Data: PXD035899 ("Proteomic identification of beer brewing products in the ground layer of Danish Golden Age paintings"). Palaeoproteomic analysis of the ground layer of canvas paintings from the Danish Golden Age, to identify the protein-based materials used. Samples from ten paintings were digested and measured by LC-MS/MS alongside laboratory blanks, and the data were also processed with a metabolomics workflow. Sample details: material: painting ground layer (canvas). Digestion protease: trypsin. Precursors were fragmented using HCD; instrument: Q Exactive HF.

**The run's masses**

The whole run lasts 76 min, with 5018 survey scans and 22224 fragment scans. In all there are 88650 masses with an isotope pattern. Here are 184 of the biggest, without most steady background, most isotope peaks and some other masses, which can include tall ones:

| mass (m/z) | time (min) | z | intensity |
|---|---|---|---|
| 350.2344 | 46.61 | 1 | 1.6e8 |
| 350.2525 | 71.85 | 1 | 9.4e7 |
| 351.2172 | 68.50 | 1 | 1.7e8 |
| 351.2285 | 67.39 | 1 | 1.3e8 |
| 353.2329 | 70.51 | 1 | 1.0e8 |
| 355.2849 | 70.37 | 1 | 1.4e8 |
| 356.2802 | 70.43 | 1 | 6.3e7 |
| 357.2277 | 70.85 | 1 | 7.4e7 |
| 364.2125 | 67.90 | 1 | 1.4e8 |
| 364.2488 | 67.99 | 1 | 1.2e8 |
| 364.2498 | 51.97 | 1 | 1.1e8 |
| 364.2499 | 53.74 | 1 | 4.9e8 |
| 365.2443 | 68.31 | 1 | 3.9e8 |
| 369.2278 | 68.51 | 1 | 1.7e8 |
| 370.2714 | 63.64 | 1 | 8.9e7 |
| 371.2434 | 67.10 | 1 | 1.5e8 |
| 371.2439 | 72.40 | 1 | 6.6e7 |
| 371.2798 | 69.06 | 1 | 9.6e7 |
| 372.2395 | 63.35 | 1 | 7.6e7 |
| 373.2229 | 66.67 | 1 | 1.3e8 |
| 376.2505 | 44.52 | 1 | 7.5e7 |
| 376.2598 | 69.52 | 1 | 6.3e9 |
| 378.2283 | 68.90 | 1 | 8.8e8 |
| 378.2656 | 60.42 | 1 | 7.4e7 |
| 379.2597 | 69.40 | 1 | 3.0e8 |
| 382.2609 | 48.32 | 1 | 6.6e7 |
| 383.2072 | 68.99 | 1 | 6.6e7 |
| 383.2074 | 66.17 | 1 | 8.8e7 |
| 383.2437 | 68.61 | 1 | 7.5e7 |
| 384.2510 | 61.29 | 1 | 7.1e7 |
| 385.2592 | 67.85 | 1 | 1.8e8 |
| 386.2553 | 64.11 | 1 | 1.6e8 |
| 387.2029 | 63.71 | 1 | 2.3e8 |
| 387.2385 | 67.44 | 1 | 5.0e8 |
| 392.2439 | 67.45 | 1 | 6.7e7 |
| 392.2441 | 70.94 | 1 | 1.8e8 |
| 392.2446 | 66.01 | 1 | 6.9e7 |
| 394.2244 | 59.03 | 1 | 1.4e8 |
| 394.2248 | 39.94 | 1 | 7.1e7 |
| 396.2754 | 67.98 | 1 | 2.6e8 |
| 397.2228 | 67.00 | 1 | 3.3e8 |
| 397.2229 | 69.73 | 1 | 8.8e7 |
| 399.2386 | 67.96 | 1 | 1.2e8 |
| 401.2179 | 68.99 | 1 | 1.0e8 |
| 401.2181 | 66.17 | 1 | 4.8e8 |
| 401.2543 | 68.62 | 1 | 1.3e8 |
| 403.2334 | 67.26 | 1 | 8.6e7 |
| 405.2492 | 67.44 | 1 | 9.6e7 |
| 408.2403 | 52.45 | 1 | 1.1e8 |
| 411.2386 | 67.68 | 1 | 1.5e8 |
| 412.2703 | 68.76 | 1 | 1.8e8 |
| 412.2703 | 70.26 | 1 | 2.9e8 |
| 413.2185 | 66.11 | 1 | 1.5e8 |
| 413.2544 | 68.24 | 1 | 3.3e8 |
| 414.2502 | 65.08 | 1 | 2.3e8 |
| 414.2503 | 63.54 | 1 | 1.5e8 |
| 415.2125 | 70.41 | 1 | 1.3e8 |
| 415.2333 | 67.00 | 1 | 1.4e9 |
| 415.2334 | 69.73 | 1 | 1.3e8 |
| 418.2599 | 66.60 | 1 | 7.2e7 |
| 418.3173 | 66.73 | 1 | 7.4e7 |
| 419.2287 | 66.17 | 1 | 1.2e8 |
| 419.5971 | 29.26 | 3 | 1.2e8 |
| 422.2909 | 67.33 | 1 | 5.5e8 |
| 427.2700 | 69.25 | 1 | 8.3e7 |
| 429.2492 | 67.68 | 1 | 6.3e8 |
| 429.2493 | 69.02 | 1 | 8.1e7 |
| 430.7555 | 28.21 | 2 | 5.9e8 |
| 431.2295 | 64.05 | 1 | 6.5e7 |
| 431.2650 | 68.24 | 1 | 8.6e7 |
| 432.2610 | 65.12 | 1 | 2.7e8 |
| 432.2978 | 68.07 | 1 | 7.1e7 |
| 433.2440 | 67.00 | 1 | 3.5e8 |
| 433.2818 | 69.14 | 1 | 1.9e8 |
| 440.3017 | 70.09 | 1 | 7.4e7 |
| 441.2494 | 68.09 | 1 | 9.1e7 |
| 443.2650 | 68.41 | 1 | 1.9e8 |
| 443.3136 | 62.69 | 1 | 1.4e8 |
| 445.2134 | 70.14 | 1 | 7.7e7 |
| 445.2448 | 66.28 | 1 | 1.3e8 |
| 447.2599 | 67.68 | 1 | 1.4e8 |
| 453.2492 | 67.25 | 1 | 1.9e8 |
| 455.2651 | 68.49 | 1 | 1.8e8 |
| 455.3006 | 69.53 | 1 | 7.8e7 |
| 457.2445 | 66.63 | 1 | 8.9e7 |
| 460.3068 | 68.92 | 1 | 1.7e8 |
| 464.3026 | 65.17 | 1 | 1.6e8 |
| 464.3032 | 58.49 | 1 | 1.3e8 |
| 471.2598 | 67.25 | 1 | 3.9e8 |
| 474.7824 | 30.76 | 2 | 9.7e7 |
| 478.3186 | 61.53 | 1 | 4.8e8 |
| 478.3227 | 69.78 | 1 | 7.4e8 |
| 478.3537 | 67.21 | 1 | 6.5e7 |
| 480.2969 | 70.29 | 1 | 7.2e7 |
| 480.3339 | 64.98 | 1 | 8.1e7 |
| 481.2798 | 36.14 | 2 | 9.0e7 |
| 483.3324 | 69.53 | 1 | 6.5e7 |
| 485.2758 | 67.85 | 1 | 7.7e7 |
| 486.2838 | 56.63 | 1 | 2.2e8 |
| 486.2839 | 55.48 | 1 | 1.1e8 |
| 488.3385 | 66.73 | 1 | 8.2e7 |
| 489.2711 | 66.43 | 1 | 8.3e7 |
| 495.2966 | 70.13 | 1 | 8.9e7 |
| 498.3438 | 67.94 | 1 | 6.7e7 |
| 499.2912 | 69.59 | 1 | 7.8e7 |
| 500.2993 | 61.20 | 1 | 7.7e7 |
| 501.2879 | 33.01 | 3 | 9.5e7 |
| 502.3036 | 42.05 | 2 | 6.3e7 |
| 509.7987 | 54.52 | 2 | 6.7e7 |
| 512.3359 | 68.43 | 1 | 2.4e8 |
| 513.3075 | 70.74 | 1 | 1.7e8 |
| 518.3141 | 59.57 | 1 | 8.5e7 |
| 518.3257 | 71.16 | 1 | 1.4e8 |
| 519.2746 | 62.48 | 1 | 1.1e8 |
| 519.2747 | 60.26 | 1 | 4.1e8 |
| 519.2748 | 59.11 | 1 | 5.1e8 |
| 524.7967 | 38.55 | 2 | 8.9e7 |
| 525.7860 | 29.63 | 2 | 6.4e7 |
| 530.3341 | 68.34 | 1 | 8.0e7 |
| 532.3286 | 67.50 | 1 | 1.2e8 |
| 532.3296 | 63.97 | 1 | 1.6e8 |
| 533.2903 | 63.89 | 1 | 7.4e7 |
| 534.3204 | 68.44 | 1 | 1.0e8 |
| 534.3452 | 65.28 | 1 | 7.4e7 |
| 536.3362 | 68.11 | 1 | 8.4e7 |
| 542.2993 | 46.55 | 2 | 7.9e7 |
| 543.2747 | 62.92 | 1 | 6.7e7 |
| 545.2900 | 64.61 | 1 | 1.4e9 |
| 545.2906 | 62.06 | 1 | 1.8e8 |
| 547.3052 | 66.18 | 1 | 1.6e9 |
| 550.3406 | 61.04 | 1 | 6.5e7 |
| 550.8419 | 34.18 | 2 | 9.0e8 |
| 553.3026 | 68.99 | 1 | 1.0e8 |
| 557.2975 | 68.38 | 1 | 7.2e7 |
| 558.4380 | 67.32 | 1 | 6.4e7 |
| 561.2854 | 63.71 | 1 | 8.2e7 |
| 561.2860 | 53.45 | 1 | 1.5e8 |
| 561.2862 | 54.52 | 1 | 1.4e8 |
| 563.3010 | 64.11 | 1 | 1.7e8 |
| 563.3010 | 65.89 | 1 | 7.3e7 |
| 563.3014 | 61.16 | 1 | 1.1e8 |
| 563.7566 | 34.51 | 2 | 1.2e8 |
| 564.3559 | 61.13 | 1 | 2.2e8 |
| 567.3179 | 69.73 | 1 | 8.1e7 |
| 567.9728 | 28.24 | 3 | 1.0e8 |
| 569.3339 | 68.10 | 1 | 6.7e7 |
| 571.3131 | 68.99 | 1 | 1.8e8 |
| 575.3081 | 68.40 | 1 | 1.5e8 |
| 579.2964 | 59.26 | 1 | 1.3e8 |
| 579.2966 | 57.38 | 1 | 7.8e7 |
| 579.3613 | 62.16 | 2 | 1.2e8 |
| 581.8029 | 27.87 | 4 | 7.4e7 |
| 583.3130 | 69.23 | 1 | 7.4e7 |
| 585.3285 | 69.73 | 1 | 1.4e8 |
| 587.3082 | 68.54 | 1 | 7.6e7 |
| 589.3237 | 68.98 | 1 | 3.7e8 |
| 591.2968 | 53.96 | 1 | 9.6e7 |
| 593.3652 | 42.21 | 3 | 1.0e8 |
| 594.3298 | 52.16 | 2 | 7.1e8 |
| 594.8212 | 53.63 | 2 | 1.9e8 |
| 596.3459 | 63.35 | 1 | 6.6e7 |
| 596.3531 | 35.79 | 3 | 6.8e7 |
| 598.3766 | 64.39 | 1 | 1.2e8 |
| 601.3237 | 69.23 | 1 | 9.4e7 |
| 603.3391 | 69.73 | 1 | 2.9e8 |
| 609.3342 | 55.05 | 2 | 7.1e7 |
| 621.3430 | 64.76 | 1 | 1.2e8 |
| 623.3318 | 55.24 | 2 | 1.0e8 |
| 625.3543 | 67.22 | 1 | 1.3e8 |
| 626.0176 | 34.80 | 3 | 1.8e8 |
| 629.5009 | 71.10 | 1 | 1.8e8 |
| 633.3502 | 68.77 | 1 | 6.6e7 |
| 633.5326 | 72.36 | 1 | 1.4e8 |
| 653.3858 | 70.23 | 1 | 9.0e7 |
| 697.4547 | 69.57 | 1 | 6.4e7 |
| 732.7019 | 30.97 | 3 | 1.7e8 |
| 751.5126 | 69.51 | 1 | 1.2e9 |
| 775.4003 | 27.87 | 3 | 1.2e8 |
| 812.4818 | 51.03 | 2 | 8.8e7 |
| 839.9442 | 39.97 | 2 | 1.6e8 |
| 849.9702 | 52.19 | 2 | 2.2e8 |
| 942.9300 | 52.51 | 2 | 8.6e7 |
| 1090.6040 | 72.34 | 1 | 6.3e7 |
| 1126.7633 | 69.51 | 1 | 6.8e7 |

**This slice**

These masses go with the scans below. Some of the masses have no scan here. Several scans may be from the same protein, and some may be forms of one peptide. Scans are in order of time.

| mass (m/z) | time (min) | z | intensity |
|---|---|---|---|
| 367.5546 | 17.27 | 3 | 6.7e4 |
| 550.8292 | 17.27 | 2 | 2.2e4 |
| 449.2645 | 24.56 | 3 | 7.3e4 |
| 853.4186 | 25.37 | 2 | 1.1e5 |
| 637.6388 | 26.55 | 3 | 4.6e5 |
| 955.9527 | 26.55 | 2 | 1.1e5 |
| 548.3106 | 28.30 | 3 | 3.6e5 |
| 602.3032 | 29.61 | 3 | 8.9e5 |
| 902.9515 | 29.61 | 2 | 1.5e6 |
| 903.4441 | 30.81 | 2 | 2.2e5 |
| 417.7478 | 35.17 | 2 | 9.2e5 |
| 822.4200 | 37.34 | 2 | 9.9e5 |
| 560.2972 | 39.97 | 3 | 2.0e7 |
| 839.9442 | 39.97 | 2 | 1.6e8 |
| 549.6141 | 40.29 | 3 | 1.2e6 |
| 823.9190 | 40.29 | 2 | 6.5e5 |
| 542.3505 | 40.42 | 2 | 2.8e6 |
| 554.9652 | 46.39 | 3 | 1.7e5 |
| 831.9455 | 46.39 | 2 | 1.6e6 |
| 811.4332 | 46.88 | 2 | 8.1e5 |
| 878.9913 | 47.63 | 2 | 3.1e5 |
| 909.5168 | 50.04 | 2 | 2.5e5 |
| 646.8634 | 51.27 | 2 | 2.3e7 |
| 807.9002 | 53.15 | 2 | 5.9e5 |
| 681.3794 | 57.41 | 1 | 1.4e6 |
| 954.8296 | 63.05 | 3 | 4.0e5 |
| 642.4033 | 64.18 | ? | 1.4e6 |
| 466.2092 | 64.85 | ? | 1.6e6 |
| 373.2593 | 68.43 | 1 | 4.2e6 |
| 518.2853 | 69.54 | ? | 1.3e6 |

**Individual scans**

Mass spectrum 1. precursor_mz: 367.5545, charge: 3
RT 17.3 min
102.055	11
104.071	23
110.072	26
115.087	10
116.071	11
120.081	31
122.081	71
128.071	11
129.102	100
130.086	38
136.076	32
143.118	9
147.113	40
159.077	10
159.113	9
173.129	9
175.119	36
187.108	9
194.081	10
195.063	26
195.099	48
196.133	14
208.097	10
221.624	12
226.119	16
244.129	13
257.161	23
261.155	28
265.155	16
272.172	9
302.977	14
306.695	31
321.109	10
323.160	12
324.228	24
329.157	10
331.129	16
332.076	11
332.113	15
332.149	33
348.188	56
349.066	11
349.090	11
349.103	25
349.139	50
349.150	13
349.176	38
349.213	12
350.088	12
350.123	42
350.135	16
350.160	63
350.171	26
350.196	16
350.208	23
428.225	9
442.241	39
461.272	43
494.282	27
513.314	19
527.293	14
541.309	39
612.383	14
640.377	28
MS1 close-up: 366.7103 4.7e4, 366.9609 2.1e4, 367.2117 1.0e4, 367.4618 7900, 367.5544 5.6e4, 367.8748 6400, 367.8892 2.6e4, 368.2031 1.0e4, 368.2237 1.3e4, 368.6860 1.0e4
Peak identities: 147.113 y1 | 261.155 y2 | 348.188 y3 | 461.272 y4 | 494.282 y9^2+ | 442.241 b4 | 221.624 b4^2+ | 541.309 b5 | 640.377 b6 | 129.102 y1-H2O | 130.086 y1-NH3 | 244.129 y2-NH3 | 143.118 a2 | 513.314 a5 | 612.383 a6 | 329.157 internal-GRD | 428.225 internal-GRDV
Match: IGRDVVISNK (confidence 98%)
From: Glucose-1-phosphate adenylyltransferase large subunit, chloroplastic/amyloplastic (AGP-L, P12299, Triticum aestivum) (or a close relative)

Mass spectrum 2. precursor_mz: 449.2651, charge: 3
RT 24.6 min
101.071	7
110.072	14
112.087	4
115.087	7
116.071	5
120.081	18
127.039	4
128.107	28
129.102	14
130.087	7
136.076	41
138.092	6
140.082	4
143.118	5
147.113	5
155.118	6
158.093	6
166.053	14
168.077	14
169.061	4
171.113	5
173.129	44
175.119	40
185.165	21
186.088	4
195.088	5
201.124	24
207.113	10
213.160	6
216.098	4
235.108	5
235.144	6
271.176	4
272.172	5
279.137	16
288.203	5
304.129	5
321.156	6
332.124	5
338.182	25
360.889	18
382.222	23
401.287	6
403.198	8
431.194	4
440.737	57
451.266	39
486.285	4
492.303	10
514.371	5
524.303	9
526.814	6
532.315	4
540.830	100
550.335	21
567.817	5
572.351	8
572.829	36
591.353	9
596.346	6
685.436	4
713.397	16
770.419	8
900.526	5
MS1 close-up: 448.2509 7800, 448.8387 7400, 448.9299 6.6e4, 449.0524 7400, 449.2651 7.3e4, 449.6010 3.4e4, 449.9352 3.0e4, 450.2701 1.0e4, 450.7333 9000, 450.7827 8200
Peak identities: none
Match: unidentified

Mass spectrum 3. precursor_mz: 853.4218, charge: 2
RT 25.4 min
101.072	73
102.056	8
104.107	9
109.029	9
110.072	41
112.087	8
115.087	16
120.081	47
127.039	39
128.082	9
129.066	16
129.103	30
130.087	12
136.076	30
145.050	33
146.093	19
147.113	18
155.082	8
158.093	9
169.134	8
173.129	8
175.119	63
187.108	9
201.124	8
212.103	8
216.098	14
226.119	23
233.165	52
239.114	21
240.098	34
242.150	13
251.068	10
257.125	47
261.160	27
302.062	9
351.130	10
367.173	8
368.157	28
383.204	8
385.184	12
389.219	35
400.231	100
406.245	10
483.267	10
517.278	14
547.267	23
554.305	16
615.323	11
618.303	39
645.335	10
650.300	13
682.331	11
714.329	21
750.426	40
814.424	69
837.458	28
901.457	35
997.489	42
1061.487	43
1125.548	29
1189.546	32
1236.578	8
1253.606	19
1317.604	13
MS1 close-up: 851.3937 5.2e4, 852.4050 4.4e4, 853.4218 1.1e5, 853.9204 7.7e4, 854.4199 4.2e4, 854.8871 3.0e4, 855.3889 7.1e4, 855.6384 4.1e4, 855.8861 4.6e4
Peak identities: 175.119 y1 | 400.231 y3 | 547.267 y4 | 618.303 y5 | 814.424 y7 | 901.457 y8 | 1061.487 y9 | 1189.546 y10 | 1317.604 y11 | 261.160 b2 | 389.219 b3 | 517.278 b4 | 645.335 b5 | 158.093 y1-NH3 | 383.204 y3-NH3 | 483.267 y4-CH4SO | 554.305 y5-CH4SO | 750.426 y7-CH4SO | 837.458 y8-CH4SO | 997.489 y9-CH4SO | 1125.548 y10-CH4SO | 1253.606 y11-CH4SO | 650.300 y11-H2O^2+ | 714.329 y12-H2O^2+ | 233.165 a2 | 226.119 internal-PQ | 242.150 internal-LQ | 257.125 internal-QQ | 385.184 internal-QQQ | 101.072 imm(Q) | 112.087 imm(R-NH3) | 120.081 imm(F)
Match: FLQQQC(cam)SPVAM(ox)PQR (confidence 90%)
From: Glutenin, low molecular weight subunit 1D1 (P10386, Triticum aestivum)

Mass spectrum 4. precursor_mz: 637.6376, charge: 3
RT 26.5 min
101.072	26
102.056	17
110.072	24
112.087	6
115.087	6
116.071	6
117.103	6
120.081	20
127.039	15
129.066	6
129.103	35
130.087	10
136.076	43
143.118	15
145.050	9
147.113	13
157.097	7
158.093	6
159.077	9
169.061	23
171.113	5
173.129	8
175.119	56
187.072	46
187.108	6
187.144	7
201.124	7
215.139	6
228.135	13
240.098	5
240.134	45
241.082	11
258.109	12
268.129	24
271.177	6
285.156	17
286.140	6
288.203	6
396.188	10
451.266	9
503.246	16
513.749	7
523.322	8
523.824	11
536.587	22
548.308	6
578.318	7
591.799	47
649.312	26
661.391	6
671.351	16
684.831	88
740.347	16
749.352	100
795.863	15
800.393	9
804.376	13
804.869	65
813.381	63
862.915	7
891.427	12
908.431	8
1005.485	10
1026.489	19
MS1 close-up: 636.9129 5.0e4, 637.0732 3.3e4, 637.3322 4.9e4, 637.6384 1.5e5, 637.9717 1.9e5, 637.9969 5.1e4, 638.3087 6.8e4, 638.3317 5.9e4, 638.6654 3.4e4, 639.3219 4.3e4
Peak identities: 175.119 y1 | 288.203 y2 | 451.266 y3 | 671.351 y5 | 800.393 y6 | 1026.489 y8 | 513.749 y8^2+ | 591.799 y9^2+ | 649.312 y10^2+ | 684.831 y11^2+ | 749.352 y12^2+ | 813.381 y13^2+ | 862.915 y14^2+ | 891.427 y15^2+ | 187.072 b2 | 286.140 b3 | 158.093 y1-NH3 | 271.177 y2-NH3 | 740.347 y12-H2O^2+ | 804.376 y13-H2O^2+ | 804.869 y13-NH3^2+ | 169.061 b2-H2O | 268.129 b3-H2O | 396.188 b4-H2O | 102.056 a1 | 159.077 a2 | 129.103 internal-GV-CO | 157.097 internal-GV | 228.135 internal-VQ | 240.098 internal-QE-H2O | 258.109 internal-QE | 285.156 internal-GVQ | 101.072 imm(Q) | 112.087 imm(R-NH3) | 136.076 imm(Y)
Match: EGVQEADRPEEGYYIR (confidence 99%)
From: Glucose-1-phosphate adenylyltransferase large subunit, chloroplastic/amyloplastic (AGP-L, P12299, Triticum aestivum) (or a close relative)

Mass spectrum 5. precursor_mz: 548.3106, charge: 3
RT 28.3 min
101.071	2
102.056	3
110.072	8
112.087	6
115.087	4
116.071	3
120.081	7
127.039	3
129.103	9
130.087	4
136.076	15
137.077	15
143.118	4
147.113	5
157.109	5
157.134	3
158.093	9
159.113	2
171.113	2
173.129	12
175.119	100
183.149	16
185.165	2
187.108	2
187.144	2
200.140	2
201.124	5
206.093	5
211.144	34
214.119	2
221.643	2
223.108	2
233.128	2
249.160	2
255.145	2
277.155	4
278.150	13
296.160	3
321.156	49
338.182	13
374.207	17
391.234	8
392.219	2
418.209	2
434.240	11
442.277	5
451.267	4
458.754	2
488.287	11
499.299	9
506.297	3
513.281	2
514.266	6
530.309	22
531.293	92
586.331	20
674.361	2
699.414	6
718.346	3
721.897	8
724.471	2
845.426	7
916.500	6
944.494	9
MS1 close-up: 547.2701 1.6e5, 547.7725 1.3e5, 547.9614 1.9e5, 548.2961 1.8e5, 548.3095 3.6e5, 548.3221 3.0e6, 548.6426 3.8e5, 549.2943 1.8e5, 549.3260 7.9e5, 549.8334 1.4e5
Peak identities: 175.119 y1 | 442.277 y4 | 221.643 y4^2+ | 499.299 y5 | 586.331 y6 | 699.414 y7 | 721.897 y14^2+ | 201.124 b2 | 845.426 b8 | 944.494 b9 | 157.109 y1-H2O | 158.093 y1-NH3 | 391.234 y8-NH3^2+ | 173.129 a2 | 916.500 a9 | 214.119 internal-GGV | 112.087 imm(R-NH3) | 136.076 imm(Y)
Match: TVNRPYGGVLSGPAVR (confidence 90%)
From: 60S ribosomal protein L34 (LOC123165465, W5HLM1, Triticum aestivum)

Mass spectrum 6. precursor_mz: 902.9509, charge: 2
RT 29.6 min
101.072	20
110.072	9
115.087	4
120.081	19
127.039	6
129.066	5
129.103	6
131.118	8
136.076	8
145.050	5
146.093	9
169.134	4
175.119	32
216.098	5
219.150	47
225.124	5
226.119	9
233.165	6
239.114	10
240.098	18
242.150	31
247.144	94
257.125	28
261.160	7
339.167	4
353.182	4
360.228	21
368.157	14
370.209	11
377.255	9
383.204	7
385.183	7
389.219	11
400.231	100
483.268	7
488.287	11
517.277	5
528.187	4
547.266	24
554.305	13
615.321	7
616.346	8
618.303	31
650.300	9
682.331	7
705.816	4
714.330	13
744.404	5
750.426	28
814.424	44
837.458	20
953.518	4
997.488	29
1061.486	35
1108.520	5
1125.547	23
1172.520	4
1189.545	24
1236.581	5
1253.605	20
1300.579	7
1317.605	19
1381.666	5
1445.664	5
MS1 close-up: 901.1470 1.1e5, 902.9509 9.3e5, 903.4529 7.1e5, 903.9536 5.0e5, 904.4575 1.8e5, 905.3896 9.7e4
Against scan 3, the neutral mass is about 99.06 Da heavier. Shared peaks include that scan's y1, y3, y4, y5, y7, y9, y10 and y11. Shifted by that mass: scan 3's b2 to 360.228 (b3 here), b3 to 488.287 (b4 here), b4 to 616.346 (b5 here), b5 to 744.404 (b6 here).
Peak identities: 175.119 y1 | 400.231 y3 | 547.266 y4 | 618.303 y5 | 814.424 y7 | 1061.486 y9 | 1189.545 y10 | 1317.605 y11 | 1445.664 y12 | 247.144 b2 | 360.228 b3 | 488.287 b4 | 616.346 b5 | 744.404 b6 | 383.204 y3-NH3 | 483.268 y4-CH4SO | 554.305 y5-CH4SO | 750.426 y7-CH4SO | 837.458 y8-CH4SO | 997.488 y9-CH4SO | 1125.547 y10-CH4SO | 1172.520 y10-NH3 | 1253.605 y11-CH4SO | 1300.579 y11-NH3 | 650.300 y11-H2O^2+ | 1381.666 y12-CH4SO | 714.330 y12-H2O^2+ | 219.150 a2 | 226.119 internal-PQ | 233.165 internal-FL-CO | 242.150 internal-LQ | 257.125 internal-QQ | 261.160 internal-FL | 370.209 internal-LQQ | 385.183 internal-QQQ | 389.219 internal-FLQ | 517.277 internal-FLQQ | 101.072 imm(Q) | 120.081 imm(F)
Match: VFLQQQC(cam)SPVAM(ox)PQR (confidence 99%)
From: Glutenin, low molecular weight subunit 1D1 (P10386, Triticum aestivum)

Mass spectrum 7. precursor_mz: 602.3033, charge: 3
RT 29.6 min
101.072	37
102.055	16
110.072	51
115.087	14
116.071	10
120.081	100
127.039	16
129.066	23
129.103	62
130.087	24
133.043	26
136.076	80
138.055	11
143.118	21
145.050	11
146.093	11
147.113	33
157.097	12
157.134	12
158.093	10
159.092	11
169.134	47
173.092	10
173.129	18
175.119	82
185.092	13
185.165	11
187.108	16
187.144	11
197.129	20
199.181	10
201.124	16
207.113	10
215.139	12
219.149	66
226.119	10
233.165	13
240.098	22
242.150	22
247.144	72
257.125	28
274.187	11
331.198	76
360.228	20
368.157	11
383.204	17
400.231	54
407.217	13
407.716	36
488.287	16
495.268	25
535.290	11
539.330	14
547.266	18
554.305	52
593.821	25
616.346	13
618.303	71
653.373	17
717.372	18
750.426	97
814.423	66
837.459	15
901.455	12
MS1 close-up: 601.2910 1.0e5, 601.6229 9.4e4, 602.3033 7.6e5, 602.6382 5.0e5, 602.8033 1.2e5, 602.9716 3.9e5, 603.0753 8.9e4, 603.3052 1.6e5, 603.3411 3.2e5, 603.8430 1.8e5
The same neutral mass as scan 6, at another charge and at about the same time. The peaks in common include scan 6's b3, b4, b5, y1, y3, y4, y5 and y7.
Peak identities: 175.119 y1 | 400.231 y3 | 547.266 y4 | 618.303 y5 | 717.372 y6 | 814.423 y7 | 407.716 y7^2+ | 901.455 y8 | 247.144 b2 | 360.228 b3 | 488.287 b4 | 616.346 b5 | 158.093 y1-NH3 | 383.204 y3-NH3 | 554.305 y5-CH4SO | 653.373 y6-CH4SO | 750.426 y7-CH4SO | 837.459 y8-CH4SO | 219.149 a2 | 101.072 imm(Q) | 120.081 imm(F) | 133.043 imm(C(cam))
Match: VFLQQQC(cam)SPVAM(ox)PQR (confidence 99%)
From: Glutenin, low molecular weight subunit 1D1 (P10386, Triticum aestivum)

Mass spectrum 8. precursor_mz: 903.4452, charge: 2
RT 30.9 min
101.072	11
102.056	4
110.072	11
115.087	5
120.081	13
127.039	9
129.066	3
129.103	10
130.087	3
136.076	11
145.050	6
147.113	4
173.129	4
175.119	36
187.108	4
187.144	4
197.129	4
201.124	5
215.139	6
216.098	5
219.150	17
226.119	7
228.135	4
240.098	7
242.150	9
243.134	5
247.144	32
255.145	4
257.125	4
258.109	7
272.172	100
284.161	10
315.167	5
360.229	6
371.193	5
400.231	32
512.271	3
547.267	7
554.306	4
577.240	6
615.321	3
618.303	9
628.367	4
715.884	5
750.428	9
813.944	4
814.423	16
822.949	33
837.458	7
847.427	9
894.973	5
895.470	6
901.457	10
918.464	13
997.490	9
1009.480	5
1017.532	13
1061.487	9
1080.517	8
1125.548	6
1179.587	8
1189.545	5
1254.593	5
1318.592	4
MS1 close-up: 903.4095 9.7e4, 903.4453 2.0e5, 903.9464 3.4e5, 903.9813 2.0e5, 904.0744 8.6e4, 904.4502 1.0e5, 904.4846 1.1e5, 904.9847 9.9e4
Against scan 7, this peptide measures about 0.99 Da heavier. The peaks in common include scan 7's b2, b3, y1, y3, y4, y5, y7 and y8.
Peak identities: 175.119 y1 | 400.231 y3 | 547.267 y4 | 618.303 y5 | 814.423 y7 | 901.457 y8 | 1061.487 y9 | 1189.545 y10 | 1318.592 y11 | 247.144 b2 | 360.229 b3 | 554.306 y5-CH4SO | 750.428 y7-CH4SO | 837.458 y8-CH4SO | 997.490 y9-CH4SO | 1125.548 y10-CH4SO | 1254.593 y11-CH4SO | 219.150 a2 | 284.161 internal-SPV | 371.193 internal-LQQ(deam) | 101.072 imm(Q) | 120.081 imm(F)
Match: VFLQQ(deam)QC(cam)SPVAM(ox)PQR (confidence 80%); alternatively VFLQ(deam)QQC(cam)SPVAM(ox)PQR (confidence 10%)
From: Glutenin, low molecular weight subunit 1D1 (P10386, Triticum aestivum)

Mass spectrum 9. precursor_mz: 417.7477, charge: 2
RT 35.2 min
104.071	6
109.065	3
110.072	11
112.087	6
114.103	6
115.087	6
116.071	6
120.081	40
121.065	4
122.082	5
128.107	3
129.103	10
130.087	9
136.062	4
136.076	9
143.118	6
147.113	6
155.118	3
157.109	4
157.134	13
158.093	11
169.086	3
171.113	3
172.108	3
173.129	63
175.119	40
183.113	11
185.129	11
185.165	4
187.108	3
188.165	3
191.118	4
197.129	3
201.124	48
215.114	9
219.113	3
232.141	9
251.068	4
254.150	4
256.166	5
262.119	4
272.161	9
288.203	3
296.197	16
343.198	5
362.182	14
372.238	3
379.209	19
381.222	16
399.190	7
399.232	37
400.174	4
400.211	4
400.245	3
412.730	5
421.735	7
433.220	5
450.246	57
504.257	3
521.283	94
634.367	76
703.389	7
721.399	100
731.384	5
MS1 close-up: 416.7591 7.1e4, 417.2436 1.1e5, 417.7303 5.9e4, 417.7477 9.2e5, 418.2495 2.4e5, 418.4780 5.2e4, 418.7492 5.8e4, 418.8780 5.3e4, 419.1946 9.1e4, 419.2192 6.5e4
Peak identities: 175.119 y1 | 232.141 y2 | 379.209 y3 | 450.246 y4 | 521.283 y5 | 634.367 y6 | 721.399 y7 | 201.124 b2 | 157.109 y1-H2O | 158.093 y1-NH3 | 215.114 y2-NH3 | 362.182 y3-NH3 | 433.220 y4-NH3 | 504.257 y5-NH3 | 703.389 y7-H2O | 183.113 b2-H2O | 296.197 b3-H2O | 173.129 a2 | 157.134 internal-LA-CO | 185.129 internal-LA | 191.118 internal-AF-CO | 219.113 internal-AF | 254.150 internal-SLA-H2O | 256.166 internal-LAA | 272.161 internal-SLA | 343.198 internal-SLAA | 112.087 imm(R-NH3) | 120.081 imm(F)
Match: ISLAAFGR (confidence 99%)
From: Adenosylhomocysteinase (SAH1, P39954, Saccharomyces cerevisiae)

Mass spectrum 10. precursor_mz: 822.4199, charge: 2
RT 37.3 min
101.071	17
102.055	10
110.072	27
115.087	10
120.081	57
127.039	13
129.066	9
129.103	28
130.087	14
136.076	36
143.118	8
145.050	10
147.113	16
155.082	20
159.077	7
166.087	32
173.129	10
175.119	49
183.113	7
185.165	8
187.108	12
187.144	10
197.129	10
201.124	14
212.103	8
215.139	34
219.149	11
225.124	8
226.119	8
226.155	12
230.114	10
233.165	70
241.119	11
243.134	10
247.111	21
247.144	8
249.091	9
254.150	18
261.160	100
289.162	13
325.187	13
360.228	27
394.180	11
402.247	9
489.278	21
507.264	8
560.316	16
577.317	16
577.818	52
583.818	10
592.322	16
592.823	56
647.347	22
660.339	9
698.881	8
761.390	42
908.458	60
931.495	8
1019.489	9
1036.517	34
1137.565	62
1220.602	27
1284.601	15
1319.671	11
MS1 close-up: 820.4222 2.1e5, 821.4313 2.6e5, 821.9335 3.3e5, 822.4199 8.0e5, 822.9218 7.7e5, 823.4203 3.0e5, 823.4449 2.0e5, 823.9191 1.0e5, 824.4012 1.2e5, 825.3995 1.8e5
Peak identities: 175.119 y1 | 289.162 y2 | 402.247 y3 | 489.278 y4 | 560.316 y5 | 647.347 y6 | 761.390 y7 | 908.458 y8 | 1036.517 y9 | 1137.565 y10 | 1284.601 y11 | 261.160 b2 | 360.228 b3 | 507.264 b4 | 1019.489 y9-NH3 | 1220.602 y11-CH4SO | 1319.671 y12-CH4SO | 233.165 a2 | 159.077 internal-SA | 173.129 internal-SL-CO | 183.113 internal-SL-H2O | 201.124 internal-SL | 212.103 internal-TQ-H2O | 219.149 internal-FV-CO | 230.114 internal-TQ | 247.111 internal-VM(ox) | 247.144 internal-FV | 249.091 internal-M(ox)T | 394.180 internal-FVM(ox) | 101.071 imm(Q) | 120.081 imm(F)
Match: IFVM(ox)TQFNSASLNR (confidence 99%)
From: Glucose-1-phosphate adenylyltransferase large subunit, chloroplastic/amyloplastic (AGP-L, P12299, Triticum aestivum) (or a close relative)

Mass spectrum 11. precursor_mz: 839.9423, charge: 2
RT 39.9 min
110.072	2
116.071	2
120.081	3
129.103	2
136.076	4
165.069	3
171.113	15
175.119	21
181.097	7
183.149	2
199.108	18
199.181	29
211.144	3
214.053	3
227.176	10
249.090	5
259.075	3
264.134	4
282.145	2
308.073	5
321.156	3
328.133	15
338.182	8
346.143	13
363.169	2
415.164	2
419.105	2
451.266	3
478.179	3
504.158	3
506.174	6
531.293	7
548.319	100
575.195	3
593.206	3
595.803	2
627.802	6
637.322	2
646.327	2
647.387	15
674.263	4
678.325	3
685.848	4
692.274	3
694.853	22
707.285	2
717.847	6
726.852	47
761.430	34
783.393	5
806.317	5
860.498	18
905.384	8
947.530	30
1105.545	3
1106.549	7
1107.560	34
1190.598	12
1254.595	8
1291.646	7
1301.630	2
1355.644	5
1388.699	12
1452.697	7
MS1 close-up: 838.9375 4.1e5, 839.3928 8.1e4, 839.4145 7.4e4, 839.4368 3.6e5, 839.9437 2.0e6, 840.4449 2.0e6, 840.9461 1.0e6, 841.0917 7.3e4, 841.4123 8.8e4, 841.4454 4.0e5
Peak identities: 175.119 y1 | 338.182 y2 | 451.266 y3 | 548.319 y4 | 647.387 y5 | 761.430 y6 | 860.498 y7 | 947.530 y8 | 1107.560 y9 | 1254.595 y10 | 627.802 y10^2+ | 1355.644 y11 | 678.325 y11^2+ | 1452.697 y12 | 726.852 y12^2+ | 783.393 y13^2+ | 227.176 b2 | 321.156 y2-NH3 | 531.293 y4-NH3 | 1190.598 y10-CH4SO | 595.803 y10-CH4SO^2+ | 1291.646 y11-CH4SO | 646.327 y11-CH4SO^2+ | 1388.699 y12-CH4SO | 694.853 y12-CH4SO^2+ | 717.847 y12-H2O^2+ | 199.181 a2 | 171.113 internal-PT-CO | 181.097 internal-PT-H2O | 183.149 internal-LP-CO | 199.108 internal-PT | 211.144 internal-LP | 249.090 internal-TM(ox) | 308.073 internal-M(ox)C(cam) | 328.133 internal-PTM(ox)-H2O | 346.143 internal-PTM(ox) | 506.174 internal-PTM(ox)C(cam) | 593.206 internal-PTM(ox)C(cam)S | 692.274 internal-PTM(ox)C(cam)SV | 136.076 imm(Y)
Match: ILPTM(ox)C(cam)SVNVPLYR (confidence 99%)
From: Glutenin, low molecular weight subunit 1D1 (P10386, Triticum aestivum)

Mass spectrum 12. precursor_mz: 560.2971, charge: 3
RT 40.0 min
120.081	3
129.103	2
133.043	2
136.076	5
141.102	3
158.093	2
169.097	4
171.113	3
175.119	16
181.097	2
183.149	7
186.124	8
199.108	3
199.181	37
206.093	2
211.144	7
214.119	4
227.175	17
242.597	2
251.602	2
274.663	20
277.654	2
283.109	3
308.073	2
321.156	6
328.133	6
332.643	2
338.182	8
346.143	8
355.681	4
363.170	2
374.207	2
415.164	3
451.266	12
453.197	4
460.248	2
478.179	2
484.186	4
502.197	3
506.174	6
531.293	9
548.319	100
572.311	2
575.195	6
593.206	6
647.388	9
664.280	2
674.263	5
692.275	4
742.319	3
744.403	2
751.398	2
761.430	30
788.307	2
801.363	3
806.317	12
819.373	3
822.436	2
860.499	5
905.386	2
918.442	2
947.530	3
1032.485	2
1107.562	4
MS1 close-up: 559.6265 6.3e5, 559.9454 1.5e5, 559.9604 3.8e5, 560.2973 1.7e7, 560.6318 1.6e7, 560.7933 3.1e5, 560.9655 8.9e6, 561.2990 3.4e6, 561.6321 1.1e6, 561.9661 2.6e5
Same neutral mass as scan 11, at another charge and at about the same time. Shared peaks include scan 11's y2, y3, y4, y5, y6, y7, y8 and y9.
Peak identities: 175.119 y1 | 338.182 y2 | 451.266 y3 | 548.319 y4 | 274.663 y4^2+ | 647.388 y5 | 761.430 y6 | 860.499 y7 | 947.530 y8 | 1107.562 y9 | 227.175 b2 | 572.311 b5 | 819.373 b7 | 918.442 b8 | 1032.485 b9 | 158.093 y1-NH3 | 321.156 y2-NH3 | 531.293 y4-NH3 | 744.403 y6-NH3 | 801.363 b7-H2O | 199.181 a2 | 171.113 internal-PT-CO | 181.097 internal-PT-H2O | 183.149 internal-LP-CO | 186.124 internal-VN-CO | 199.108 internal-PT | 211.144 internal-LP | 214.119 internal-VN | 308.073 internal-M(ox)C(cam) | 328.133 internal-PTM(ox)-H2O | 346.143 internal-PTM(ox) | 374.207 internal-PLY | 506.174 internal-PTM(ox)C(cam) | 593.206 internal-PTM(ox)C(cam)S | 692.275 internal-PTM(ox)C(cam)SV | 133.043 imm(C(cam)) | 136.076 imm(Y)
Match: ILPTM(ox)C(cam)SVNVPLYR (confidence 99%)
From: Glutenin, low molecular weight subunit 1D1 (P10386, Triticum aestivum)

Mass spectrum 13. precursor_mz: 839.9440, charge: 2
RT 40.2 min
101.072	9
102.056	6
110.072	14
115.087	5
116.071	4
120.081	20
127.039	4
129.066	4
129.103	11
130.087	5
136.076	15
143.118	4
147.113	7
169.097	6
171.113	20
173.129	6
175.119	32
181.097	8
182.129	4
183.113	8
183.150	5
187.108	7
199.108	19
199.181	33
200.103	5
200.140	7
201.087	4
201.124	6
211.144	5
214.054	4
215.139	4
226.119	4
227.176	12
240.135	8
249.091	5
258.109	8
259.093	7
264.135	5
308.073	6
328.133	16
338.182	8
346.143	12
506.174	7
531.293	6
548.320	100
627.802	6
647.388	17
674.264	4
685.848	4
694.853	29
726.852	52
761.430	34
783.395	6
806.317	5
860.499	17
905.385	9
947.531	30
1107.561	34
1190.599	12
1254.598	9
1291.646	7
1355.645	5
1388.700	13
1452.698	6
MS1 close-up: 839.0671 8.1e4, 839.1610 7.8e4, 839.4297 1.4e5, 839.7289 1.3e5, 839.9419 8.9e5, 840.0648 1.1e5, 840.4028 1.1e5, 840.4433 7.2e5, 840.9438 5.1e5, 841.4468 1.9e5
Same precursor as scan 11 and at about the same time. Recurring here: that scan's y8, y9, y10, y10^2+, y11, y12, y12^2+ and y13^2+.
Peak identities: 175.119 y1 | 338.182 y2 | 548.320 y4 | 647.388 y5 | 761.430 y6 | 860.499 y7 | 947.531 y8 | 1107.561 y9 | 1254.598 y10 | 627.802 y10^2+ | 1355.645 y11 | 1452.698 y12 | 726.852 y12^2+ | 783.395 y13^2+ | 227.176 b2 | 531.293 y4-NH3 | 1190.599 y10-CH4SO | 1291.646 y11-CH4SO | 1388.700 y12-CH4SO | 694.853 y12-CH4SO^2+ | 199.181 a2 | 169.097 internal-SV-H2O | 171.113 internal-PT-CO | 181.097 internal-PT-H2O | 183.150 internal-LP-CO | 187.108 internal-SV | 199.108 internal-PT | 211.144 internal-LP | 249.091 internal-TM(ox) | 308.073 internal-M(ox)C(cam) | 328.133 internal-PTM(ox)-H2O | 346.143 internal-PTM(ox) | 506.174 internal-PTM(ox)C(cam) | 136.076 imm(Y)
Match: ILPTM(ox)C(cam)SVNVPLYR (confidence 99%)
From: Glutenin, low molecular weight subunit 1D1 (P10386, Triticum aestivum)

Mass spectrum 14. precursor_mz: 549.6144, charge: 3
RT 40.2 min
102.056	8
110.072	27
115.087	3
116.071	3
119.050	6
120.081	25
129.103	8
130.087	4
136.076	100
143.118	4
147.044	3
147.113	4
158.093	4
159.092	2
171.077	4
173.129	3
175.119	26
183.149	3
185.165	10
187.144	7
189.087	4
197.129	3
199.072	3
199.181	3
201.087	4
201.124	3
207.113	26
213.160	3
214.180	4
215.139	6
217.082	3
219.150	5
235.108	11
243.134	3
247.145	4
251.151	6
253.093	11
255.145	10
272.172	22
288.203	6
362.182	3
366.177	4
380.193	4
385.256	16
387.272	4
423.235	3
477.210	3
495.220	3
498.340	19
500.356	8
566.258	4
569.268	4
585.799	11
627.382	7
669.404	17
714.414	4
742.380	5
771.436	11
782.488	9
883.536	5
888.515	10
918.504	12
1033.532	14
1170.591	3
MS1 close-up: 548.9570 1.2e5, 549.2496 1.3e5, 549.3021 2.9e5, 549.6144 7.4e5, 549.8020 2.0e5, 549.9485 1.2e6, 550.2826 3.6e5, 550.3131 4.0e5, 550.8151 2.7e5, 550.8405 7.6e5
Peak identities: 175.119 y1 | 272.172 y2 | 385.256 y3 | 498.340 y4 | 627.382 y5 | 714.414 y6 | 771.436 y7 | 918.504 y8 | 1033.532 y9 | 1170.591 y10 | 585.799 y10^2+ | 742.380 y13^2+ | 235.108 b2 | 158.093 y1-NH3 | 255.145 y2-NH3 | 207.113 a2 | 189.087 internal-SE-CO | 199.072 internal-SE-H2O | 201.087 internal-AE | 215.139 internal-EL-CO | 217.082 internal-SE | 243.134 internal-EL | 251.151 internal-LH | 253.093 internal-HD | 362.182 internal-ELH-H2O | 366.177 internal-LHD | 380.193 internal-ELH | 495.220 internal-ELHD | 102.056 imm(E) | 110.072 imm(H) | 120.081 imm(F) | 136.076 imm(Y)
Match: YAELHDFGSEILPR (confidence 99%)
From: Glucose-1-phosphate adenylyltransferase large subunit, chloroplastic/amyloplastic (AGP-L, P12299, Triticum aestivum) (or a close relative)

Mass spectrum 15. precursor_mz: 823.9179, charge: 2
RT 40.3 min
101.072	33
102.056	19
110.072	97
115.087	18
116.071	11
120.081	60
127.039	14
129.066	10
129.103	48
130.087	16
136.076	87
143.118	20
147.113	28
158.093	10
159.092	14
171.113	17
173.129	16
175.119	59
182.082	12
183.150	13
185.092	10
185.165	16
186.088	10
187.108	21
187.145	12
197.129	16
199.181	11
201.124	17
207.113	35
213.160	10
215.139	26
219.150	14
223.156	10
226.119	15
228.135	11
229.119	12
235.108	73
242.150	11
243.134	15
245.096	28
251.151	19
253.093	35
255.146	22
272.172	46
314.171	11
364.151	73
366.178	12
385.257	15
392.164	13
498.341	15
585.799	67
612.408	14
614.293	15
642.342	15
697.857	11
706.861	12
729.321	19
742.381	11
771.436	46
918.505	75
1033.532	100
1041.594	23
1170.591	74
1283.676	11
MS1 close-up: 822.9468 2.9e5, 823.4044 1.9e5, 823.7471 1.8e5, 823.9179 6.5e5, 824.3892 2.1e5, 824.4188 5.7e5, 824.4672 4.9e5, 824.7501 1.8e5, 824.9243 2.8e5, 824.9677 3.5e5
Same neutral mass as scan 14, in a different charge state and at about the same time. Recurring here: scan 14's y3, y4, y7, y8, y9, y10, y10^2+ and y13^2+.
Peak identities: 175.119 y1 | 272.172 y2 | 385.257 y3 | 498.341 y4 | 771.436 y7 | 918.505 y8 | 1033.532 y9 | 1170.591 y10 | 585.799 y10^2+ | 1283.676 y11 | 642.342 y11^2+ | 706.861 y12^2+ | 742.381 y13^2+ | 235.108 b2 | 364.151 b3 | 614.293 b5 | 729.321 b6 | 158.093 y1-NH3 | 255.146 y2-NH3 | 697.857 y12-H2O^2+ | 207.113 a2 | 215.139 internal-EL-CO | 223.156 internal-LH-CO | 243.134 internal-EL | 251.151 internal-LH | 253.093 internal-HD | 314.171 internal-AEL | 366.178 internal-LHD | 102.056 imm(E) | 110.072 imm(H) | 120.081 imm(F) | 136.076 imm(Y)
Match: YAELHDFGSEILPR (confidence 99%)
From: Glucose-1-phosphate adenylyltransferase large subunit, chloroplastic/amyloplastic (AGP-L, P12299, Triticum aestivum) (or a close relative)

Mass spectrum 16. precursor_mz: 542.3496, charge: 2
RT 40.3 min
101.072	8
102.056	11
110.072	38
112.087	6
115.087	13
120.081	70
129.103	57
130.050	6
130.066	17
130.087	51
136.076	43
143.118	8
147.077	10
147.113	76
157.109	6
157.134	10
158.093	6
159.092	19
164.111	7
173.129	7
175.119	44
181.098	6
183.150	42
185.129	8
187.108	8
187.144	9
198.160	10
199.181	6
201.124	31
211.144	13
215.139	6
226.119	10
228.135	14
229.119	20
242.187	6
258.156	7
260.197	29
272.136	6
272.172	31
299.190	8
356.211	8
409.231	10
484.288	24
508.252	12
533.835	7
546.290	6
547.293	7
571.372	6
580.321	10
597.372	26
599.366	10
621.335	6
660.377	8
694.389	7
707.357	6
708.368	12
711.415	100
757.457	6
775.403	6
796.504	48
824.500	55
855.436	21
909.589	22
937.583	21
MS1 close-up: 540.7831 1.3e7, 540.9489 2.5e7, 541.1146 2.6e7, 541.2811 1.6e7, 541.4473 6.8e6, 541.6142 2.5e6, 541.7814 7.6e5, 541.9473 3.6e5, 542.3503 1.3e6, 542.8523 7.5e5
Peak identities: 147.113 y1 | 260.197 y2 | 272.136 b2 | 484.288 b4 | 597.372 b5 | 299.190 b5^2+ | 711.415 b6 | 356.211 b6^2+ | 824.500 b7 | 937.583 b8 | 129.103 y1-H2O | 130.087 y1-NH3 | 242.187 y2-H2O | 694.389 b6-NH3 | 796.504 a7 | 909.589 a8 | 533.835 prec-NH3^2+ | 112.087 imm(R-NH3)
Match: RDVLLNLLK (confidence 98%)
From: Glucose-1-phosphate adenylyltransferase large subunit, chloroplastic/amyloplastic (AGP-L, P12299, Triticum aestivum) (or a close relative)

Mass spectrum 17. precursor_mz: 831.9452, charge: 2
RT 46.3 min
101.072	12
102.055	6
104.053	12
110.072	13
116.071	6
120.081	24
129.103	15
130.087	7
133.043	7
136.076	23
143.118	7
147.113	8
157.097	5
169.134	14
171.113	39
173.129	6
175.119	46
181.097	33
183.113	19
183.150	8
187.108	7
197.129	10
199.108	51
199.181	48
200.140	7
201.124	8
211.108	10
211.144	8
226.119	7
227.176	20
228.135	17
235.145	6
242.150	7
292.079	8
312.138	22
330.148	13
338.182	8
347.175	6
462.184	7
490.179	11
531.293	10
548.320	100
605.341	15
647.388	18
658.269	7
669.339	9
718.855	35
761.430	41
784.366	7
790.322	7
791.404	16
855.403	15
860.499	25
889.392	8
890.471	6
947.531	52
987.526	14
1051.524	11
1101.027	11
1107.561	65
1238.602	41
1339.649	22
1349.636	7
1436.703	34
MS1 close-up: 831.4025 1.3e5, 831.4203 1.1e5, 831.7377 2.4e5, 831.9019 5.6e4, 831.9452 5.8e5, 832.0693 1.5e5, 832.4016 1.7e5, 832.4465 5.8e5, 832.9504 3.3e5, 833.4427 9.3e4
Relative to scan 12, the neutral mass is about 15.99 Da lighter. Recurring here: that scan's y1, y2, y4, y5, y6, y7, y8 and y9.
Peak identities: 175.119 y1 | 338.182 y2 | 548.320 y4 | 647.388 y5 | 761.430 y6 | 860.499 y7 | 947.531 y8 | 1107.561 y9 | 1238.602 y10 | 1339.649 y11 | 1436.703 y12 | 718.855 y12^2+ | 227.176 b2 | 531.293 y4-NH3 | 199.181 a2 | 169.134 internal-VP-CO | 171.113 internal-PT-CO | 181.097 internal-PT-H2O | 183.150 internal-LP-CO | 187.108 internal-SV | 197.129 internal-VP | 199.108 internal-PT | 211.144 internal-LP | 292.079 internal-MC(cam) | 312.138 internal-PTM-H2O | 330.148 internal-PTM | 490.179 internal-PTMC(cam) | 104.053 imm(M) | 133.043 imm(C(cam)) | 136.076 imm(Y)
Match: ILPTMC(cam)SVNVPLYR (confidence 99%)
From: Glutenin, low molecular weight subunit 1D1 (P10386, Triticum aestivum)

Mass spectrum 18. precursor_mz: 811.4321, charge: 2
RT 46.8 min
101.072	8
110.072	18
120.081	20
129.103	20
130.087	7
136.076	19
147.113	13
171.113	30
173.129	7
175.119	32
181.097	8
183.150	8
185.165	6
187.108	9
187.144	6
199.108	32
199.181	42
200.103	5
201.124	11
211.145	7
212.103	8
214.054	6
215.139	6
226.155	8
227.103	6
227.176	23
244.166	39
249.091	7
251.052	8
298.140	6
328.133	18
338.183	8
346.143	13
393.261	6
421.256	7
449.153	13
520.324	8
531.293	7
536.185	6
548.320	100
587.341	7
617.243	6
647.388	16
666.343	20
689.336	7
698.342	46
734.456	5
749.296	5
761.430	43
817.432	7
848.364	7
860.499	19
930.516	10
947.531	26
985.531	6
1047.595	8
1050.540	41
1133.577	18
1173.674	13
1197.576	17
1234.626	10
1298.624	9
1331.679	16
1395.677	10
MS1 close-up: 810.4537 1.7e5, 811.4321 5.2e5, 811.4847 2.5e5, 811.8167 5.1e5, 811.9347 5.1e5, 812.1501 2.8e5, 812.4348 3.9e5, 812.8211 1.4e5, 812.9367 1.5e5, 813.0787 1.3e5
Compared with scan 12, the neutral mass is about 57.02 Da lighter. Shared peaks include scan 12's b2, y1, y2, y4, y5, y6, y7 and y8. Shifted by that mass: scan 12's y9 to 1050.540.
Peak identities: 175.119 y1 | 338.183 y2 | 548.320 y4 | 647.388 y5 | 761.430 y6 | 860.499 y7 | 947.531 y8 | 1050.540 y9 | 1197.576 y10 | 1298.624 y11 | 1395.677 y12 | 698.342 y12^2+ | 227.176 b2 | 531.293 y4-NH3 | 1133.577 y10-CH4SO | 1234.626 y11-CH4SO | 1331.679 y12-CH4SO | 666.343 y12-CH4SO^2+ | 689.336 y12-H2O^2+ | 199.181 a2 | 171.113 internal-PT-CO | 181.097 internal-PT-H2O | 183.150 internal-LP-CO | 187.108 internal-SV | 199.108 internal-PT | 211.145 internal-LP | 249.091 internal-TM(ox) | 251.052 internal-M(ox)C | 328.133 internal-PTM(ox)-H2O | 346.143 internal-PTM(ox) | 449.153 internal-PTM(ox)C | 536.185 internal-PTM(ox)CS | 136.076 imm(Y)
Match: ILPTM(ox)CSVNVPLYR (confidence 99%)
From: Glutenin, low molecular weight subunit 1D1 (P10386, Triticum aestivum)

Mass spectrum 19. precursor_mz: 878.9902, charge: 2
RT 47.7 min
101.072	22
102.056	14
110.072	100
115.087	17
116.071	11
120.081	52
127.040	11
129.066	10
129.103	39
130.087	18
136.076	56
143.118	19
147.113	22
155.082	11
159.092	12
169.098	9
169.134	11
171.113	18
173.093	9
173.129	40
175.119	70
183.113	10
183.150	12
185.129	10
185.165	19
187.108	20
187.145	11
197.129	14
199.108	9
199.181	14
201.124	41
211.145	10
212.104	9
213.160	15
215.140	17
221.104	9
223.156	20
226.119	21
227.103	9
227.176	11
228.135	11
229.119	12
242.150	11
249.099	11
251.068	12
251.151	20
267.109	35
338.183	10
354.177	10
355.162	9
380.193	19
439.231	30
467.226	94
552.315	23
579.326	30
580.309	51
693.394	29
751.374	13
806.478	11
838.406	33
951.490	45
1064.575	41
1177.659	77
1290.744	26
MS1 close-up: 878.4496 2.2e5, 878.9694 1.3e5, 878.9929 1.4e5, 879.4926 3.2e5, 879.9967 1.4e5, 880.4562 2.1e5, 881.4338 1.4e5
Peak identities: 175.119 y1 | 338.183 y2 | 579.326 y4 | 751.374 y6 | 838.406 y7 | 951.490 y8 | 1064.575 y9 | 1177.659 y10 | 1290.744 y11 | 201.124 b2 | 467.226 b4 | 580.309 b5 | 693.394 b6 | 806.478 b7 | 183.113 b2-H2O | 173.129 a2 | 439.231 a4 | 552.315 a5 | 199.181 internal-IL-CO | 223.156 internal-HI-CO | 227.176 internal-IL | 242.150 internal-QL | 249.099 internal-EH-H2O | 251.151 internal-HI | 267.109 internal-EH | 380.193 internal-IEH | 101.072 imm(Q) | 102.056 imm(E) | 110.072 imm(H) | 136.076 imm(Y)
Match: SIEHILILSGDQLYR (confidence 99%)
From: Glucose-1-phosphate adenylyltransferase large subunit, chloroplastic/amyloplastic (AGP-L, P12299, Triticum aestivum) (or a close relative)

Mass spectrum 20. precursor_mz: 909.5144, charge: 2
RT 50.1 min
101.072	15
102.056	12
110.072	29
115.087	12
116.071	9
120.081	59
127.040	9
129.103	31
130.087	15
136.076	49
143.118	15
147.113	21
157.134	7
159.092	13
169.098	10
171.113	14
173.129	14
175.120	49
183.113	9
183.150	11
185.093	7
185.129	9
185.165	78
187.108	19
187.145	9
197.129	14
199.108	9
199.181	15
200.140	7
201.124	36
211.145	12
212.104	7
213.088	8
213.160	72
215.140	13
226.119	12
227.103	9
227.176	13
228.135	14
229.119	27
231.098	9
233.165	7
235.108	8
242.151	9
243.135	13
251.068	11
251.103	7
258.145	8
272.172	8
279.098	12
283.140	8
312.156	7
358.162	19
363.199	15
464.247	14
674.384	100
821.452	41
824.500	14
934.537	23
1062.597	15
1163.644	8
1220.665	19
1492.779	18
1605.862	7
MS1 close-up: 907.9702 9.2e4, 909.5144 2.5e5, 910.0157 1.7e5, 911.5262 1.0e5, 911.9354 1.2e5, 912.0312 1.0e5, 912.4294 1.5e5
Peak identities: 175.120 y1 | 363.199 y3 | 464.247 y4 | 674.384 y6 | 821.452 y7 | 934.537 y8 | 1062.597 y9 | 1163.644 y10 | 1220.665 y11 | 1492.779 y15 | 1605.862 y16 | 213.160 b2 | 185.165 a2 | 143.118 internal-LG-CO | 171.113 internal-LG | 183.150 internal-PL-CO | 187.145 internal-LT-CO | 197.129 internal-LT-H2O | 199.181 internal-IL-CO | 211.145 internal-PL | 215.140 internal-LT | 227.176 internal-IL | 228.135 internal-LGG | 242.151 internal-QL | 101.072 imm(Q) | 120.081 imm(F)
Match: VILGGGTGTQLFPLTSTR (confidence 99%)
From: Glucose-1-phosphate adenylyltransferase large subunit, chloroplastic/amyloplastic (AGP-L, P12299, Triticum aestivum) (or a close relative)

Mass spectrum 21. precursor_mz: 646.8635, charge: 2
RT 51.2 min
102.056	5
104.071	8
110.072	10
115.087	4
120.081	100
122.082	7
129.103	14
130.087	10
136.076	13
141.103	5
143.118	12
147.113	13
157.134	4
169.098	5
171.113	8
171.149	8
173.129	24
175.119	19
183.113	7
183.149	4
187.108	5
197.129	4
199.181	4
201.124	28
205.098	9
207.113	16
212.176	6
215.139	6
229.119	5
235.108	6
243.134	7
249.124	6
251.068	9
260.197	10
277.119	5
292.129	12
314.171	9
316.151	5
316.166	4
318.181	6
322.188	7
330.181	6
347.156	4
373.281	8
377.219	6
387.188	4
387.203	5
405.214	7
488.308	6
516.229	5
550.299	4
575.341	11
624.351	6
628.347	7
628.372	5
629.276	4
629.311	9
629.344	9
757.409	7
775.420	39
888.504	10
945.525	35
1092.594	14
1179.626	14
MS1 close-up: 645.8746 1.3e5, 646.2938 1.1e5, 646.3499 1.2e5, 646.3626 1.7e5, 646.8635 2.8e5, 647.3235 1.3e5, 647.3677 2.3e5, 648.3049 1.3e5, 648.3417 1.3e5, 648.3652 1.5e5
Peak identities: 147.113 y1 | 260.197 y2 | 373.281 y3 | 488.308 y4 | 575.341 y5 | 775.420 y7 | 888.504 y8 | 945.525 y9 | 1092.594 y10 | 1179.626 y11 | 201.124 b2 | 405.214 b4 | 129.103 y1-H2O | 130.087 y1-NH3 | 628.372 y6-H2O | 757.409 y7-H2O | 183.113 b2-H2O | 330.181 b3-H2O | 387.203 b4-H2O | 173.129 a2 | 377.219 a4 | 143.118 internal-GI-CO | 171.113 internal-GI | 205.098 internal-FG | 207.113 internal-SF-CO | 215.139 internal-IE-CO | 229.119 internal-DL | 235.108 internal-SF | 243.134 internal-IE | 292.129 internal-SFG | 314.171 internal-IEA | 316.151 internal-SDL | 318.181 internal-FGI | 387.188 internal-ASDL | 102.056 imm(E) | 120.081 imm(F)
Match: ISFGIEASDLLK (confidence 99%)
From: Serpin-Z1A (WZCI, Q41593, Triticum aestivum) (or a close relative)

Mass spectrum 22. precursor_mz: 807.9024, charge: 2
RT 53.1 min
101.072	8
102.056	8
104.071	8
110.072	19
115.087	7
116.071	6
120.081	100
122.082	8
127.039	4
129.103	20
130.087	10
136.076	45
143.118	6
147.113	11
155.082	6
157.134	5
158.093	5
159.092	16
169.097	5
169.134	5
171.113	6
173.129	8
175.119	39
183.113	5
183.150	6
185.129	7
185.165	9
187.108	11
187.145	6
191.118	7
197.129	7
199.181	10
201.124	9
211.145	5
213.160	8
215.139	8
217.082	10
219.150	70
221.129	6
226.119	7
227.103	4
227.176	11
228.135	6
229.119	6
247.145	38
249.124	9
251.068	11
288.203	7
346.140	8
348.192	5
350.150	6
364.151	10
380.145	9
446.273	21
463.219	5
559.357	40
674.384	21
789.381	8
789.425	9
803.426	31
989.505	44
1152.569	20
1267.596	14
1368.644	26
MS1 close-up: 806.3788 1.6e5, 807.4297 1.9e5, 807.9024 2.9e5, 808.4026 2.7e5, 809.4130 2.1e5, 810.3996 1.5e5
Peak identities: 175.119 y1 | 288.203 y2 | 446.273 y4 | 559.357 y5 | 674.384 y6 | 803.426 y7 | 989.505 y8 | 1152.569 y9 | 1267.596 y10 | 1368.644 y11 | 247.145 b2 | 348.192 b3 | 463.219 b4 | 158.093 y1-NH3 | 219.150 a2 | 143.118 internal-IG-CO | 171.113 internal-IG | 187.145 internal-TI-CO | 197.129 internal-TI-H2O | 201.124 internal-DI-CO | 215.139 internal-TI | 217.082 internal-TD | 221.129 internal-FT-CO | 229.119 internal-DI | 249.124 internal-FT | 346.140 internal-FTD-H2O | 350.150 internal-YW | 364.151 internal-FTD | 380.145 internal-TDY | 102.056 imm(E) | 120.081 imm(F) | 136.076 imm(Y) | 159.092 imm(W)
Match: VFTDYWEDIGTIR (confidence 99%)
From: Glucose-1-phosphate adenylyltransferase large subunit, chloroplastic/amyloplastic (AGP-L, P12299, Triticum aestivum) (or a close relative)

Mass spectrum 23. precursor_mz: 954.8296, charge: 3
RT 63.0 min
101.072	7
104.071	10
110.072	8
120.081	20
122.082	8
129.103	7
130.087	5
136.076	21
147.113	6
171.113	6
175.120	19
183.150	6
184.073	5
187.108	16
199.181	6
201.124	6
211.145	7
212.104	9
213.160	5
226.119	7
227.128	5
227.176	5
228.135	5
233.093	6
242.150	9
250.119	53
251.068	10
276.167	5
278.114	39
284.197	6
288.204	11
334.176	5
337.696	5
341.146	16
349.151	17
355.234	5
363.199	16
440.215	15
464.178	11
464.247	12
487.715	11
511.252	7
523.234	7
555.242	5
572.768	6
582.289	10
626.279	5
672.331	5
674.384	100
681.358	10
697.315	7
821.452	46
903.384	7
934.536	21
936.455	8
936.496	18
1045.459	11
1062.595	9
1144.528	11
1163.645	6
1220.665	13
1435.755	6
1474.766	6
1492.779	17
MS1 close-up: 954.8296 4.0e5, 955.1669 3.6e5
Compared with scan 20, the neutral mass is about 1044.45 Da heavier. Recurring here: scan 20's y4, y6, y7, y8, y9, y10, y11 and y15.
Peak identities: 175.120 y1 | 276.167 y2 | 363.199 y3 | 464.247 y4 | 674.384 y6 | 337.696 y6^2+ | 821.452 y7 | 934.536 y8 | 1062.595 y9 | 1163.645 y10 | 1220.665 y11 | 1435.755 y14 | 1492.779 y15 | 278.114 b2 | 349.151 b3 | 464.178 b4 | 903.384 b8 | 1045.459 b10 | 1144.528 b11 | 681.358 y13-NH3^2+ | 1474.766 y15-H2O | 250.119 a2 | 171.113 internal-VA | 183.150 internal-PL-CO | 199.181 internal-IL-CO | 211.145 internal-PL | 212.104 internal-PN | 213.160 internal-VI | 227.176 internal-IL | 228.135 internal-LGG | 242.150 internal-QL | 284.197 internal-AVI | 341.146 internal-PNE | 355.234 internal-AAVI | 440.215 internal-PNEV | 511.252 internal-PNEVA | 582.289 internal-PNEVAA | 101.072 imm(Q) | 120.081 imm(F) | 136.076 imm(Y)
Match: NYADPNEVAAVILGGGTGTQLFPLTSTR (confidence 99%)
From: Glucose-1-phosphate adenylyltransferase large subunit, chloroplastic/amyloplastic (AGP-L, P12299, Triticum aestivum) (or a close relative)

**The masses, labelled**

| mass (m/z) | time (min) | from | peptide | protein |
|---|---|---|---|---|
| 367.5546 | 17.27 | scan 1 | IGRDVVISNK | AGP-L (or a close relative) |
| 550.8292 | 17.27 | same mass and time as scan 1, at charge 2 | IGRDVVISNK | AGP-L (or a close relative) |
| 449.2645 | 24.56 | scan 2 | unknown | - |
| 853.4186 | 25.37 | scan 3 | FLQQQC(cam)SPVAM(ox)PQR | Glutenin, low molecular weight subunit 1D1 (P10386) |
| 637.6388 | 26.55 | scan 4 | EGVQEADRPEEGYYIR | AGP-L (or a close relative) |
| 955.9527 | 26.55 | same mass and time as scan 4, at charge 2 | EGVQEADRPEEGYYIR | AGP-L (or a close relative) |
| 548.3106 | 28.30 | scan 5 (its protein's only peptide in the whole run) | TVNRPYGGVLSGPAVR | 60S ribosomal protein L34 (W5HLM1) (rests on one peptide) |
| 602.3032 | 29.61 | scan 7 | VFLQQQC(cam)SPVAM(ox)PQR | Glutenin, low molecular weight subunit 1D1 (P10386) |
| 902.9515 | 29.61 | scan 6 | VFLQQQC(cam)SPVAM(ox)PQR | Glutenin, low molecular weight subunit 1D1 (P10386) |
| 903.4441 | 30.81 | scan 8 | VFLQQ(deam)QC(cam)SPVAM(ox)PQR (uncertain) | Glutenin, low molecular weight subunit 1D1 (P10386) |
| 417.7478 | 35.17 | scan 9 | ISLAAFGR | SAH1 |
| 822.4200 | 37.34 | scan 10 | IFVM(ox)TQFNSASLNR | AGP-L (or a close relative) |
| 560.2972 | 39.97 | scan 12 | ILPTM(ox)C(cam)SVNVPLYR | Glutenin, low molecular weight subunit 1D1 (P10386) |
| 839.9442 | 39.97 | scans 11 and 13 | ILPTM(ox)C(cam)SVNVPLYR | Glutenin, low molecular weight subunit 1D1 (P10386) |
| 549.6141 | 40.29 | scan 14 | YAELHDFGSEILPR | AGP-L (or a close relative) |
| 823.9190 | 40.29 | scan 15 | YAELHDFGSEILPR | AGP-L (or a close relative) |
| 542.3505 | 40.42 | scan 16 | RDVLLNLLK | AGP-L (or a close relative) |
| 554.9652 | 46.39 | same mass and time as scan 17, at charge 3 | ILPTMC(cam)SVNVPLYR | Glutenin, low molecular weight subunit 1D1 (P10386) |
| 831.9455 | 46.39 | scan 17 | ILPTMC(cam)SVNVPLYR | Glutenin, low molecular weight subunit 1D1 (P10386) |
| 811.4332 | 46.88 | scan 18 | ILPTM(ox)CSVNVPLYR | Glutenin, low molecular weight subunit 1D1 (P10386) |
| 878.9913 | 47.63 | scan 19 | SIEHILILSGDQLYR | AGP-L (or a close relative) |
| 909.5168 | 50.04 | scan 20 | VILGGGTGTQLFPLTSTR | AGP-L (or a close relative) |
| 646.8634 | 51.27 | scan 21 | ISFGIEASDLLK | WZCI (or a close relative) |
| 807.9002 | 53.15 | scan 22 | VFTDYWEDIGTIR | AGP-L (or a close relative) |
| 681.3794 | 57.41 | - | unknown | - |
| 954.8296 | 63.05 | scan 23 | NYADPNEVAAVILGGGTGTQLFPLTSTR | AGP-L (or a close relative) |
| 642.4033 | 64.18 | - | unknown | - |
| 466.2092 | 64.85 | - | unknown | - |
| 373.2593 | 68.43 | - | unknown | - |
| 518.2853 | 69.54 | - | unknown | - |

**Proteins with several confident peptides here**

- Scans 1, 4, 10, 14, 15, 16, 19, 20, 22 and 23: 9 peptides of Glucose-1-phosphate adenylyltransferase large subunit, chloroplastic/amyloplastic (AGP-L, P12299, Triticum aestivum). These scans cover residues 83-110, 139-152, 208-222, 310-318, 321-334, 345-357 and 479-504 of its 522 residues. Each could also come from a close relative.
- Scans 3, 6, 7, 8, 11, 12, 13, 17 and 18: 3 peptides of Glutenin, low molecular weight subunit 1D1 (P10386, Triticum aestivum). These scans cover residues 152-166 and 278-291 of its 307 residues.